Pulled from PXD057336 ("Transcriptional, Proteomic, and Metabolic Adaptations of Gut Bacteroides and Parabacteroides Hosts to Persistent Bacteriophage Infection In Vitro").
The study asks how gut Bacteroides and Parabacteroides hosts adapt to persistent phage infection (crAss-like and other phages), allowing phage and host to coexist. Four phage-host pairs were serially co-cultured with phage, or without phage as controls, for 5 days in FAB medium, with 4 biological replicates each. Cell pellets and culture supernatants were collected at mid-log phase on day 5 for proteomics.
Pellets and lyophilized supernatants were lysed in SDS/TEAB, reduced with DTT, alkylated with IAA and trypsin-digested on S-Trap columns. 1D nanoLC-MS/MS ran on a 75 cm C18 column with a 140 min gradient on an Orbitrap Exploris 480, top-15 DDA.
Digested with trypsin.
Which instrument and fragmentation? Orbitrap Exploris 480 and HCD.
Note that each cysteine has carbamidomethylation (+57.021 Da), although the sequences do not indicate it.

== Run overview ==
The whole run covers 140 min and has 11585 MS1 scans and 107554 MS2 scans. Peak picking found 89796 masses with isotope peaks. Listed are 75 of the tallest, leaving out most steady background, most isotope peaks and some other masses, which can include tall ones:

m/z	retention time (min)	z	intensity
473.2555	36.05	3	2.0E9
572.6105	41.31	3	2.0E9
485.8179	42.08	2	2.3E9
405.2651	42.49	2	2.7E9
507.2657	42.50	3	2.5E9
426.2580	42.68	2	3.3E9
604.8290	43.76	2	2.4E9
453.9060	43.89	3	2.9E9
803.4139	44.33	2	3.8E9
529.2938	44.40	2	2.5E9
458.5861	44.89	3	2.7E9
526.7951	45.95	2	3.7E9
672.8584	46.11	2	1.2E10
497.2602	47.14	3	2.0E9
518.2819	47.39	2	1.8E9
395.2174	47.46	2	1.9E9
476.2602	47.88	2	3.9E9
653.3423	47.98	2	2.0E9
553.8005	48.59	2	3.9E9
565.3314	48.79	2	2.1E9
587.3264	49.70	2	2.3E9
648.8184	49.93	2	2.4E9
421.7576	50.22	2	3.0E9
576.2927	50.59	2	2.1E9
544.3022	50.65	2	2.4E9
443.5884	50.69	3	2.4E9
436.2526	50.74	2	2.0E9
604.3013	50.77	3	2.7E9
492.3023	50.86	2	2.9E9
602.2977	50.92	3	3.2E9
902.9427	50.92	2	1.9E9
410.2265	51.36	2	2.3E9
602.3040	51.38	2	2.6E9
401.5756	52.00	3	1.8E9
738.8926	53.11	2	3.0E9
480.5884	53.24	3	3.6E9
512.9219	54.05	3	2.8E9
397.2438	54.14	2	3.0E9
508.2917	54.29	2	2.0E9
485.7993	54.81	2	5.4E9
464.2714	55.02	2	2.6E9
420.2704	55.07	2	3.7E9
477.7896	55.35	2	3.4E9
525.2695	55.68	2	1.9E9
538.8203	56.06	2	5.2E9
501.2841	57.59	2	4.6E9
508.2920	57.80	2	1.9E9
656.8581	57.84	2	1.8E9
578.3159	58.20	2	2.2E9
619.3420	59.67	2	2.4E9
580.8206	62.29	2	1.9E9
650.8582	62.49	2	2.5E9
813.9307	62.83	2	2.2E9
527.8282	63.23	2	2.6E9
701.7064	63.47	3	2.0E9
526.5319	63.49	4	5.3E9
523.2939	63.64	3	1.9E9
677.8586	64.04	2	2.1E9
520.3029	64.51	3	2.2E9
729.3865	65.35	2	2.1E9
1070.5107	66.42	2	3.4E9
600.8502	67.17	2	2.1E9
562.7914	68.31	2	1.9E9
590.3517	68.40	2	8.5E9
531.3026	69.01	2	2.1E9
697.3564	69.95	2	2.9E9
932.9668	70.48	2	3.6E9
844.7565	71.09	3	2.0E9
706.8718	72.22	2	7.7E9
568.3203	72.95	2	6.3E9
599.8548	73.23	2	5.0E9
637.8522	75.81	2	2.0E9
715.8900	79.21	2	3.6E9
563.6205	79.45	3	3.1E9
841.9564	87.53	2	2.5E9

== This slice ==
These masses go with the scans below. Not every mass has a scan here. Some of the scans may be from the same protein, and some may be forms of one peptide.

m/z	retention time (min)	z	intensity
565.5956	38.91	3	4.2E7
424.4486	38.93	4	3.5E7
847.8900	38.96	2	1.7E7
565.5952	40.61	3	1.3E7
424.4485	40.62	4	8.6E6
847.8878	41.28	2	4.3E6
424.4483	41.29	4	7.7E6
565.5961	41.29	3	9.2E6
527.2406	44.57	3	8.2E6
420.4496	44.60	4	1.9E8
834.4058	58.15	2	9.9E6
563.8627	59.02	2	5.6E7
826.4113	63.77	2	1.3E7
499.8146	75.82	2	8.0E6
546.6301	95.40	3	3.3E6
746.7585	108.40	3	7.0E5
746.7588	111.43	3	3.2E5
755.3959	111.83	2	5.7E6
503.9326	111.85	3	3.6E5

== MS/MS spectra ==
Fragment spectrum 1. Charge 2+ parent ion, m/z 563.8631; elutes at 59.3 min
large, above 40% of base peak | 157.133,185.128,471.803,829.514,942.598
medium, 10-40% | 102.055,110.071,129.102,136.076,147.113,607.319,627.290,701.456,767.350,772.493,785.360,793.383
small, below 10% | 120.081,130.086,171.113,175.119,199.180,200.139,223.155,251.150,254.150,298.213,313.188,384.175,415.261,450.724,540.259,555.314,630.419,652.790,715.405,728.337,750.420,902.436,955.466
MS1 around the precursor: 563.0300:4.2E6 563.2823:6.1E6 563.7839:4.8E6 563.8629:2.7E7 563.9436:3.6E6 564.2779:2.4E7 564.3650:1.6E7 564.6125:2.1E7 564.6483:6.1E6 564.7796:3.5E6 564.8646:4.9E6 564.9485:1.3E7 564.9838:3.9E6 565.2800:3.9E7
Interpretation: AILGAALELKK
Est. probability: 99%
From: Pyruvate, phosphate dikinase (DWX27_00465, A0A412PJ88, Bacteroides intestinalis)
Interpreted peaks: 102.055 (E immonium); 129.102 (y1-H2O); 130.086 (y1-NH3); 147.113 (y1); 157.133 (a2); 171.113 (internal LG); 185.128 (b2); 298.213 (b3); 313.188 (internal LGAA); 415.261 (y8++); 471.803 (y9++); 630.419 (y5); 701.456 (y6); 772.493 (y7); 829.514 (y8); 942.598 (y9)
Probable second peptide in the scan: HILNEEGLGTSYMAR/3 at m/z 564.28, with 175.119 (y1); 251.150 (b2); 540.259 (y4); 607.319 (b5); 627.290 (y5); 728.337 (y6); 785.360 (y7); 793.383 (b7); 955.466 (y9)

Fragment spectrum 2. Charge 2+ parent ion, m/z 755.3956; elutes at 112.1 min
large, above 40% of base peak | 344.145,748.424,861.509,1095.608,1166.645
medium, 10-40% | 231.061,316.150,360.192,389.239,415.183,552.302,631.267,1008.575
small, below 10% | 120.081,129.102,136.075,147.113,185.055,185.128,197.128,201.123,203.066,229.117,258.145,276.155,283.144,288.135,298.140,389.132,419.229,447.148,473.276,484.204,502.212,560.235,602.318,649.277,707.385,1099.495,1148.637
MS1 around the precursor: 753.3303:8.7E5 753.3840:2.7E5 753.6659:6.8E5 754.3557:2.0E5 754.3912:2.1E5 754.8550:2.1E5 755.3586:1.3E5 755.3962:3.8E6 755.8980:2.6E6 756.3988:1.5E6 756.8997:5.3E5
Interpretation: DDIASFLPVYLEK
Est. probability: 99%
From: Pyruvate, phosphate dikinase (DWX27_00465, A0A412PJ88, Bacteroides intestinalis)
Interpreted peaks: 120.081 (F immonium); 129.102 (y1-H2O); 136.075 (Y immonium); 147.113 (y1); 185.128 (internal IA); 197.128 (internal PV); 201.123 (internal DI-CO); 203.066 (a2); 229.117 (internal DI); 231.061 (b2); 258.145 (y2-H2O); 276.155 (y2); 316.150 (a3); 344.145 (b3); 360.192 (internal PVY); 389.239 (y3); 415.183 (b4); 419.229 (internal IASF); 473.276 (internal LPVY); 484.204 (b5-H2O); 502.212 (b5); 552.302 (y4); 602.318 (internal PVYLE); 631.267 (b6-H2O); 649.277 (b6); 748.424 (y6); 861.509 (y7); 1008.575 (y8); 1095.608 (y9); 1148.637 (y10-H2O); 1166.645 (y10)

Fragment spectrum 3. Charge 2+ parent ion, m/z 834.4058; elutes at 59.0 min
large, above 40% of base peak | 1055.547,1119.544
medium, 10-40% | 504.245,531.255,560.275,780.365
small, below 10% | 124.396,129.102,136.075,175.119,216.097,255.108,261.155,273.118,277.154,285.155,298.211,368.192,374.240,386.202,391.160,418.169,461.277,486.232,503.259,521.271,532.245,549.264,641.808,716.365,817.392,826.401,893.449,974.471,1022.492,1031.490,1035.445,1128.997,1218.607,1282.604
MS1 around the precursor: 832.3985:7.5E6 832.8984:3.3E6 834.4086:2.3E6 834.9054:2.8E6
Interpretation: LGNTYPEITQM[+15.9949]QTR
Est. probability: 99%
From: Pyruvate, phosphate dikinase (DWX27_00465, A0A412PJ88, Bacteroides intestinalis)
Interpreted peaks: 136.075 (Y immonium); 175.119 (y1); 216.097 (internal NT); 255.108 (internal GNT-H2O); 273.118 (internal GNT); 285.155 (b3); 368.192 (b4-H2O); 386.202 (b4); 521.271 (a5); 531.255 (b5-H2O); 532.245 (b5-NH3); 549.264 (b5); 560.275 (y9++); 641.808 (y10++); 716.365 (y6-CH4SO); 780.365 (y6); 893.449 (y7); 1022.492 (y8); 1055.547 (y9-CH4SO); 1119.544 (y9); 1218.607 (y10-CH4SO); 1282.604 (y10)

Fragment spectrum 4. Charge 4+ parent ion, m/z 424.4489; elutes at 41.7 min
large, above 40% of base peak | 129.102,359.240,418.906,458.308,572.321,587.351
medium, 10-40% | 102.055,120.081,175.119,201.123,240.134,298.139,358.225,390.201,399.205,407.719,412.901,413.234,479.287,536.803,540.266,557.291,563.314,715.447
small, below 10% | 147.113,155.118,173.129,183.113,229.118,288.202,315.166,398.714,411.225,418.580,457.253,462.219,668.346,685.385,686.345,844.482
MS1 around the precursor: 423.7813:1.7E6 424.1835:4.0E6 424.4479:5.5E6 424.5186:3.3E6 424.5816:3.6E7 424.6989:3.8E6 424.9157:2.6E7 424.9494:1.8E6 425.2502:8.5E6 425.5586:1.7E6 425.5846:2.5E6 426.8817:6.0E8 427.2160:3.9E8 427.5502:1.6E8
Interpretation: VESLCEHNPM[+15.9949]LGHR
Est. probability: 60%
From: Pyruvate, phosphate dikinase (DWX27_00465, A0A412PJ88, Bacteroides intestinalis), if the peptide is right
Interpreted peaks: 102.055 (E immonium); 175.119 (y1); 201.123 (a2); 229.118 (b2); 298.139 (b3-H2O); 315.166 (y5++); 411.225 (b4-H2O)
Probable second peptide in the scan: KADLEKEVALR/3 at m/z 424.58, with 288.202 (y2); 359.240 (y3); 458.308 (y4); 557.291 (b5); 587.351 (y5); 685.385 (b6); 715.447 (y6)

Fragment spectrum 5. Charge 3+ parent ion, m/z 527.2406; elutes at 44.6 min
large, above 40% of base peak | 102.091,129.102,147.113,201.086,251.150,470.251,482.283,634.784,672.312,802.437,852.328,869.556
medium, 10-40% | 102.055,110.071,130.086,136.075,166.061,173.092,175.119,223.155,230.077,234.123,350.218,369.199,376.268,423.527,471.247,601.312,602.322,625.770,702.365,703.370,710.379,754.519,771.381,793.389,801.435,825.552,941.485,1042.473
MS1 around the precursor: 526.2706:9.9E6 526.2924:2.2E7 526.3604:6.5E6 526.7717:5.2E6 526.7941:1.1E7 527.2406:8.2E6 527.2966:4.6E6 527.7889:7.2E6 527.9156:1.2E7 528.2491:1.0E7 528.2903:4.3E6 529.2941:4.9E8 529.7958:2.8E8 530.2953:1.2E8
Interpretation: ESLCEHNPMLGHR
Est. probability: 99%
From: Pyruvate, phosphate dikinase (DWX27_00465, A0A412PJ88, Bacteroides intestinalis)
Interpreted peaks: 102.055 (a1); 110.071 (H immonium); 175.119 (y1); 369.199 (y3); 482.283 (y4); 625.770 (y10++); 710.379 (y6); 852.328 (b7-H2O)

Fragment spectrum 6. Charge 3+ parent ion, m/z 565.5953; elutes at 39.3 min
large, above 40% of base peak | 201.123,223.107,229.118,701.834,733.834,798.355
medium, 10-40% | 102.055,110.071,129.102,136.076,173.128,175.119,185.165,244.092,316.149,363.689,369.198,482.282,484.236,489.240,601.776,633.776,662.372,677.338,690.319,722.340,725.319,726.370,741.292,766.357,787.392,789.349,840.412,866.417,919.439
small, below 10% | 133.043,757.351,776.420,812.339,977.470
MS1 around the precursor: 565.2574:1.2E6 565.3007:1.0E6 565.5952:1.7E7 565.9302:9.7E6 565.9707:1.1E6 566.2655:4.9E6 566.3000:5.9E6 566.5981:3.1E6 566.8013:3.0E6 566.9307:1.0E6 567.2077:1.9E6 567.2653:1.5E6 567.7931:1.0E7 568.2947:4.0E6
Against scan 5, the neutral mass is about 115.06 Da heavier. Recurring here: that scan's y1, y3 and y4.
Interpretation: VESLCEHNPM[+15.9949]LGHR
Est. probability: 99%
From: Pyruvate, phosphate dikinase (DWX27_00465, A0A412PJ88, Bacteroides intestinalis)
Interpreted peaks: 102.055 (E immonium); 110.071 (H immonium); 133.043 (C(cam) immonium); 175.119 (y1); 201.123 (a2); 229.118 (b2); 316.149 (b3); 363.689 (y6++); 369.198 (y3); 482.282 (y4); 489.240 (y8++); 601.776 (y10-CH4SO++); 633.776 (y10++); 662.372 (y6-CH4SO); 690.319 (y11++); 701.834 (y12-CH4SO++); 725.319 (y12-NH3++); 726.370 (y6); 733.834 (y12++); 766.357 (y13-CH4SO++); 776.420 (y7-CH4SO); 789.349 (y13-H2O++); 798.355 (y13++); 840.412 (y7); 977.470 (y8)

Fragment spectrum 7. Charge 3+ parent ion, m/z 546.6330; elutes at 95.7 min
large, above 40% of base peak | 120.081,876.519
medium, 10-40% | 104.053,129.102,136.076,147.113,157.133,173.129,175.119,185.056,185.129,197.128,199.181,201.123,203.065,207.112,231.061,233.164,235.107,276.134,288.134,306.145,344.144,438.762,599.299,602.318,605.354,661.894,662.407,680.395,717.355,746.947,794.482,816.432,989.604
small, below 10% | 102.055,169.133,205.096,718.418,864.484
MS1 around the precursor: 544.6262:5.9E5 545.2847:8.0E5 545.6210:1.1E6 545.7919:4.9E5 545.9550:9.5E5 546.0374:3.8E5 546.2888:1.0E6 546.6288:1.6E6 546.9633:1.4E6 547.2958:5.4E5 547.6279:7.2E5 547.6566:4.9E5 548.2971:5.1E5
Against scan 2, the neutral mass is about 128.10 Da heavier. Recurring here: that scan's b2, b3 and y1. Moved by the same mass: scan 2's y4 to 680.395 (y5 here), y6 to 876.519 (y7 here), y7 to 989.604 (y8 here).
Interpretation: DDIASFLPVYLEKK
Est. probability: 90%
From: Pyruvate, phosphate dikinase (DWX27_00465, A0A412PJ88, Bacteroides intestinalis)
Interpreted peaks: 102.055 (E immonium); 120.081 (F immonium); 129.102 (y1-H2O); 136.076 (Y immonium); 147.113 (y1); 157.133 (internal IA-CO); 169.133 (internal PV-CO); 185.129 (internal IA); 197.128 (internal PV); 203.065 (a2); 207.112 (internal SF-CO); 231.061 (b2); 235.107 (internal SF); 288.134 (internal ASF-H2O); 306.145 (internal ASF); 344.144 (b3); 438.762 (y7++); 602.318 (internal PVYLE); 680.395 (y5); 876.519 (y7); 989.604 (y8)

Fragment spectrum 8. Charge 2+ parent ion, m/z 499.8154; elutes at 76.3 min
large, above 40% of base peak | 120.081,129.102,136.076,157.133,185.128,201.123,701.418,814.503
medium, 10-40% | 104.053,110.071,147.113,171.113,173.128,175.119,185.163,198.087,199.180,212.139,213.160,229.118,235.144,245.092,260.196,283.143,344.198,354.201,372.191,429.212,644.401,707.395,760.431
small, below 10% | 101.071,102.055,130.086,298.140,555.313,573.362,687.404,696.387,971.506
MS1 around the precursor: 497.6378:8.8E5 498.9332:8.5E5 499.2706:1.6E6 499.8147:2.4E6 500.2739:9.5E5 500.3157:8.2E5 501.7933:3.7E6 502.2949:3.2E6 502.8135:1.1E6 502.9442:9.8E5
Against scan 1, this peptide measures about 128.10 Da lighter. Shared peaks include scan 1's b2 and y1. Shifted by that mass: that scan's y6 to 573.362 (y5 here), y7 to 644.401 (y6 here), y8 to 701.418 (y7 here), y9 to 814.503 (y8 here).
Interpretation: AILGAALELK
Est. probability: 99%
From: Pyruvate, phosphate dikinase (DWX27_00465, A0A412PJ88, Bacteroides intestinalis)
Interpreted peaks: 102.055 (E immonium); 129.102 (y1-H2O); 130.086 (y1-NH3); 147.113 (y1); 157.133 (a2); 185.128 (b2); 260.196 (y2); 573.362 (y5); 644.401 (y6); 701.418 (y7); 814.503 (y8)

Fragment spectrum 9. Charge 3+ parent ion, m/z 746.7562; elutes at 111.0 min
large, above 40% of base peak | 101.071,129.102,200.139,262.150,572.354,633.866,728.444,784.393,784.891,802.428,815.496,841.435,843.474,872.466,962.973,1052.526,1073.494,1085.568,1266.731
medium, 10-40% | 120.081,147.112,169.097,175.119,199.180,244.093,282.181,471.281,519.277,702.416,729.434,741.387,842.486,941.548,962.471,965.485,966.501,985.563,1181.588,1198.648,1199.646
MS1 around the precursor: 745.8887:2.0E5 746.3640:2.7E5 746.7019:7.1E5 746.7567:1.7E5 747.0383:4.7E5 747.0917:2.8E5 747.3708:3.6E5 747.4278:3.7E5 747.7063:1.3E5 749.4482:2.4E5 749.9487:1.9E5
Interpretation: ILKVDPFQVLDQNGVGQLVR
Est. probability: 90%
From: Pyruvate, phosphate dikinase (DWX27_00465, A0A412PJ88, Bacteroides intestinalis)
Interpreted peaks: 101.071 (Q immonium); 120.081 (F immonium); 175.119 (y1); 199.180 (a2); 471.281 (b8++); 572.354 (y5); 728.444 (y7); 842.486 (y8); 941.548 (b8); 1085.568 (y10); 1198.648 (y11); 1199.646 (y11 M+1)

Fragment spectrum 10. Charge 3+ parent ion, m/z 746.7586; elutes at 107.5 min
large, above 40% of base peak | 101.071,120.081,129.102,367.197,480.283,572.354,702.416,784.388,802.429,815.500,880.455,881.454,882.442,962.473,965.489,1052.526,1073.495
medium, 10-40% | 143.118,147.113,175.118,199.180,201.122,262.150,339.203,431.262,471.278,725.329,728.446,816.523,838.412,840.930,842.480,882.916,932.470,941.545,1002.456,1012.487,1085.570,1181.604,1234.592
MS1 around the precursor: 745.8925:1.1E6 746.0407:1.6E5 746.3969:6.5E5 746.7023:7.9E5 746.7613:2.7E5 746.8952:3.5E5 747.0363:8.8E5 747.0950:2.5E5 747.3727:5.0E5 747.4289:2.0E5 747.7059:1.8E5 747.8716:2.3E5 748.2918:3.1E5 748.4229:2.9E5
Same precursor as scan 9, but 3 min earlier. The peaks in common include scan 9's b8, b8++, y1, y5, y7, y8 and y10.
Interpretation: ILKVDPFQVLDQNGVGQLVR
Est. probability: 90%
From: Pyruvate, phosphate dikinase (DWX27_00465, A0A412PJ88, Bacteroides intestinalis)
Interpreted peaks: 101.071 (Q immonium); 120.081 (F immonium); 175.118 (y1); 199.180 (a2); 471.278 (b8++); 572.354 (y5); 728.446 (y7); 842.480 (y8); 941.545 (b8); 1085.570 (y10); 1181.604 (y11-NH3)

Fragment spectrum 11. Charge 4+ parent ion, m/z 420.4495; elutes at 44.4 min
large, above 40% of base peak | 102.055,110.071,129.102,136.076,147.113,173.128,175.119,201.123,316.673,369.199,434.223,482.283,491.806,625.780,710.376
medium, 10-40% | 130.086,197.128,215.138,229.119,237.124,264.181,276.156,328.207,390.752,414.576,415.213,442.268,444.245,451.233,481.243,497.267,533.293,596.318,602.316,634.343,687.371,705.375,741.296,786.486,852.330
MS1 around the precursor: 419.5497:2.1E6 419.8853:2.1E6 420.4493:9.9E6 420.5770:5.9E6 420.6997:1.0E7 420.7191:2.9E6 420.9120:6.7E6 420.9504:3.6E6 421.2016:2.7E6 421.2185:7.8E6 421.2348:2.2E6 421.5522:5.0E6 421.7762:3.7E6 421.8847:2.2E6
Relative to scan 6, the neutral mass is about 16.00 Da lighter. Shared peaks include scan 6's b2, y1, y3 and y4. Shifted by that mass, divided by the ion's charge: scan 6's y6 to 710.376, y8++ to 481.243, y10++ to 625.780.
Interpretation: VESLCEHNPMLGHR
Est. probability: 99%
From: Pyruvate, phosphate dikinase (DWX27_00465, A0A412PJ88, Bacteroides intestinalis)
Interpreted peaks: 102.055 (E immonium); 110.071 (H immonium); 175.119 (y1); 201.123 (a2); 229.119 (b2); 369.199 (y3); 481.243 (y8++); 482.283 (y4); 625.780 (y10++); 710.376 (y6)
Probable second peptide in the scan: AKEIIATVSAEK/3 at m/z 420.58, with 147.113 (y1); 276.156 (y2); 434.223 (y4); 442.268 (b4); 533.293 (y5); 634.343 (y6); 705.375 (y7)

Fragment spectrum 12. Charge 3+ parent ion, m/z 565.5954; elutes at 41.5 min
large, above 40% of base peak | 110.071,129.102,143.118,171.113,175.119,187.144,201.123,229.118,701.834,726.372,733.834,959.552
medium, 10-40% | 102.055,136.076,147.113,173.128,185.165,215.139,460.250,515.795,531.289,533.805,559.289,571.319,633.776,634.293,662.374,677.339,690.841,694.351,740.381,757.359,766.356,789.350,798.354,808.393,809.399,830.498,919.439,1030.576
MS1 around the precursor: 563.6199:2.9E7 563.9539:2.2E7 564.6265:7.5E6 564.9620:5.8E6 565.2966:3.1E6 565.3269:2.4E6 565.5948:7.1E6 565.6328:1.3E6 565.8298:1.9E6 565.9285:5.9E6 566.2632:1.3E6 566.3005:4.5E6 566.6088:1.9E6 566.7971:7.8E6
The same precursor as scan 6, but 2 min later. The peaks in common include that scan's b2, y1, y6, y10++, y12++ and y13++.
Interpretation: VESLCEHNPM[+15.9949]LGHR
Est. probability: 90%
From: Pyruvate, phosphate dikinase (DWX27_00465, A0A412PJ88, Bacteroides intestinalis)
Interpreted peaks: 102.055 (E immonium); 110.071 (H immonium); 175.119 (y1); 201.123 (a2); 229.118 (b2); 633.776 (y10++); 662.374 (y6-CH4SO); 701.834 (y12-CH4SO++); 726.372 (y6); 733.834 (y12++); 766.356 (y13-CH4SO++); 789.350 (y13-H2O++); 798.354 (y13++)
Probable second peptide in the scan: KGEDIVNKNYAAVDR/3 at m/z 564.63, with 460.250 (y4); 531.289 (y5); 694.351 (y6); 808.393 (y7)

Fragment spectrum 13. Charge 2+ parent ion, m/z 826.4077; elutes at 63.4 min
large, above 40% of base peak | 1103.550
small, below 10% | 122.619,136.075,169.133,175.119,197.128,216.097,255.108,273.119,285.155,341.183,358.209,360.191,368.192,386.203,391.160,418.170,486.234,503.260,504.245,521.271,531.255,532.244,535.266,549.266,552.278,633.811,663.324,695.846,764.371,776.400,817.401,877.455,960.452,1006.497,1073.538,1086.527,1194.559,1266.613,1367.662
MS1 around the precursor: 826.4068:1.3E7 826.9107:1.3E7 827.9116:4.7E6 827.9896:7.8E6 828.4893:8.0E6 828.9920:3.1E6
Relative to scan 3, this peptide measures about 16.00 Da lighter. The peaks in common include that scan's b3, b4, b5 and y1. Moved by the same mass, divided by the ion's charge: that scan's y6 to 764.371, y7 to 877.455, y8 to 1006.497, y9 to 1103.550, y9++ to 552.278.
Interpretation: LGNTYPEITQMQTR
Est. probability: 99%
From: Pyruvate, phosphate dikinase (DWX27_00465, A0A412PJ88, Bacteroides intestinalis)
Interpreted peaks: 136.075 (Y immonium); 175.119 (y1); 216.097 (internal NT); 255.108 (internal GNT-H2O); 273.119 (internal GNT); 285.155 (b3); 358.209 (a4); 368.192 (b4-H2O); 386.203 (b4); 521.271 (a5); 531.255 (b5-H2O); 532.244 (b5-NH3); 535.266 (y4); 549.266 (b5); 552.278 (y9++); 633.811 (y10++); 663.324 (y5); 764.371 (y6); 817.401 (prec-H2O++); 877.455 (y7); 1006.497 (y8); 1086.527 (y9-NH3); 1103.550 (y9); 1266.613 (y10); 1367.662 (y11)

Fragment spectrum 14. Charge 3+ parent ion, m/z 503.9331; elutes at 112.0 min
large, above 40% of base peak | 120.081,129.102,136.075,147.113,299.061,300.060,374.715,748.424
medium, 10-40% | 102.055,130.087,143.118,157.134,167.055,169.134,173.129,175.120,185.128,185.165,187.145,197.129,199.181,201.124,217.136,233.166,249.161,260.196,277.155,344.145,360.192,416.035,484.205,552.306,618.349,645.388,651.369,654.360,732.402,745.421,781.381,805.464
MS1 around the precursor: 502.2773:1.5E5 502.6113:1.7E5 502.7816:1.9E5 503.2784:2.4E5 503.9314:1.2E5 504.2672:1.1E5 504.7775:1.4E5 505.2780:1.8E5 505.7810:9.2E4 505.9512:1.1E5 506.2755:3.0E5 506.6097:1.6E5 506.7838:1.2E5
The same neutral mass as scan 2, in a different charge state and at about the same time. The peaks in common include that scan's b3, y1, y4 and y6.
Interpretation: DDIASFLPVYLEK
Est. probability: 90%
From: Pyruvate, phosphate dikinase (DWX27_00465, A0A412PJ88, Bacteroides intestinalis)
Interpreted peaks: 102.055 (E immonium); 120.081 (F immonium); 129.102 (y1-H2O); 130.087 (y1-NH3); 136.075 (Y immonium); 147.113 (y1); 344.145 (b3); 360.192 (internal PVY); 374.715 (y6++); 484.205 (b5-H2O); 552.306 (y4); 651.369 (y5); 748.424 (y6)

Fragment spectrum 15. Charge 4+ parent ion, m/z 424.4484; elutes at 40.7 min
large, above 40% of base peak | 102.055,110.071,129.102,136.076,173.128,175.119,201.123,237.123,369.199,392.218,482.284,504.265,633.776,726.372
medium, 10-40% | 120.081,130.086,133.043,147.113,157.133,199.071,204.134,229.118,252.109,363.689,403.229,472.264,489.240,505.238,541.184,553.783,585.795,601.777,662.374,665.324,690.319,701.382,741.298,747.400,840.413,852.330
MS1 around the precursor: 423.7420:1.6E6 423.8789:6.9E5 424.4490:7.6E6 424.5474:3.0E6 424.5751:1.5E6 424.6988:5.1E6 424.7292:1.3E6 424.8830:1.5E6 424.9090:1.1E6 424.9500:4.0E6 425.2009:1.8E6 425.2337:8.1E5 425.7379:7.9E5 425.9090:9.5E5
Same neutral mass as scan 12, in a different charge state. Shared peaks include that scan's b2, y1, y6 and y10++.
Interpretation: VESLCEHNPM[+15.9949]LGHR
Est. probability: 99%
From: Pyruvate, phosphate dikinase (DWX27_00465, A0A412PJ88, Bacteroides intestinalis)
Interpreted peaks: 102.055 (E immonium); 110.071 (H immonium); 133.043 (C(cam) immonium); 175.119 (y1); 201.123 (a2); 229.118 (b2); 363.689 (y6++); 369.199 (y3); 482.284 (y4); 489.240 (y8++); 541.184 (internal CEHN); 601.777 (y10-CH4SO++); 633.776 (y10++); 662.374 (y6-CH4SO); 690.319 (y11++); 726.372 (y6); 840.413 (y7)

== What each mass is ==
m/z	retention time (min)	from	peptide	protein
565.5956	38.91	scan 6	VESLCEHNPM[+15.9949]LGHR	Pyruvate, phosphate dikinase (A0A412PJ88)
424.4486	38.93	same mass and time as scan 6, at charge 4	VESLCEHNPM[+15.9949]LGHR	Pyruvate, phosphate dikinase (A0A412PJ88)
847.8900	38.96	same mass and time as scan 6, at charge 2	VESLCEHNPM[+15.9949]LGHR	Pyruvate, phosphate dikinase (A0A412PJ88)
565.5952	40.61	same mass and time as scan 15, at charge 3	VESLCEHNPM[+15.9949]LGHR	Pyruvate, phosphate dikinase (A0A412PJ88)
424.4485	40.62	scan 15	VESLCEHNPM[+15.9949]LGHR	Pyruvate, phosphate dikinase (A0A412PJ88)
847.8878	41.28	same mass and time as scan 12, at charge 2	VESLCEHNPM[+15.9949]LGHR	Pyruvate, phosphate dikinase (A0A412PJ88)
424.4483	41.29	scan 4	VESLCEHNPM[+15.9949]LGHR (uncertain)	Pyruvate, phosphate dikinase (A0A412PJ88), if the peptide is right
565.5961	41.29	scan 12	VESLCEHNPM[+15.9949]LGHR	Pyruvate, phosphate dikinase (A0A412PJ88)
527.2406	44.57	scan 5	ESLCEHNPMLGHR	Pyruvate, phosphate dikinase (A0A412PJ88)
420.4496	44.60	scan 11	VESLCEHNPMLGHR	Pyruvate, phosphate dikinase (A0A412PJ88)
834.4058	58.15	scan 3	LGNTYPEITQM[+15.9949]QTR	Pyruvate, phosphate dikinase (A0A412PJ88)
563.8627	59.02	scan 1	AILGAALELKK	Pyruvate, phosphate dikinase (A0A412PJ88)
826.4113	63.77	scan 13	LGNTYPEITQMQTR	Pyruvate, phosphate dikinase (A0A412PJ88)
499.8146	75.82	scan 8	AILGAALELK	Pyruvate, phosphate dikinase (A0A412PJ88)
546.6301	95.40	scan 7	DDIASFLPVYLEKK	Pyruvate, phosphate dikinase (A0A412PJ88)
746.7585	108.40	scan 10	ILKVDPFQVLDQNGVGQLVR	Pyruvate, phosphate dikinase (A0A412PJ88)
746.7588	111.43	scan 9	ILKVDPFQVLDQNGVGQLVR	Pyruvate, phosphate dikinase (A0A412PJ88)
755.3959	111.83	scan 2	DDIASFLPVYLEK	Pyruvate, phosphate dikinase (A0A412PJ88)
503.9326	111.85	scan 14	DDIASFLPVYLEK	Pyruvate, phosphate dikinase (A0A412PJ88)

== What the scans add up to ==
- Scans 1, 2, 3, 5, 6, 7, 8, 9, 10, 11, 12, 13, 14 and 15: 8 peptides of Pyruvate, phosphate dikinase (DWX27_00465, A0A412PJ88, Bacteroides intestinalis). These scans cover residues 686-699, 703-727 and 813-846 of its 908 residues. Scan 4 may belong here too.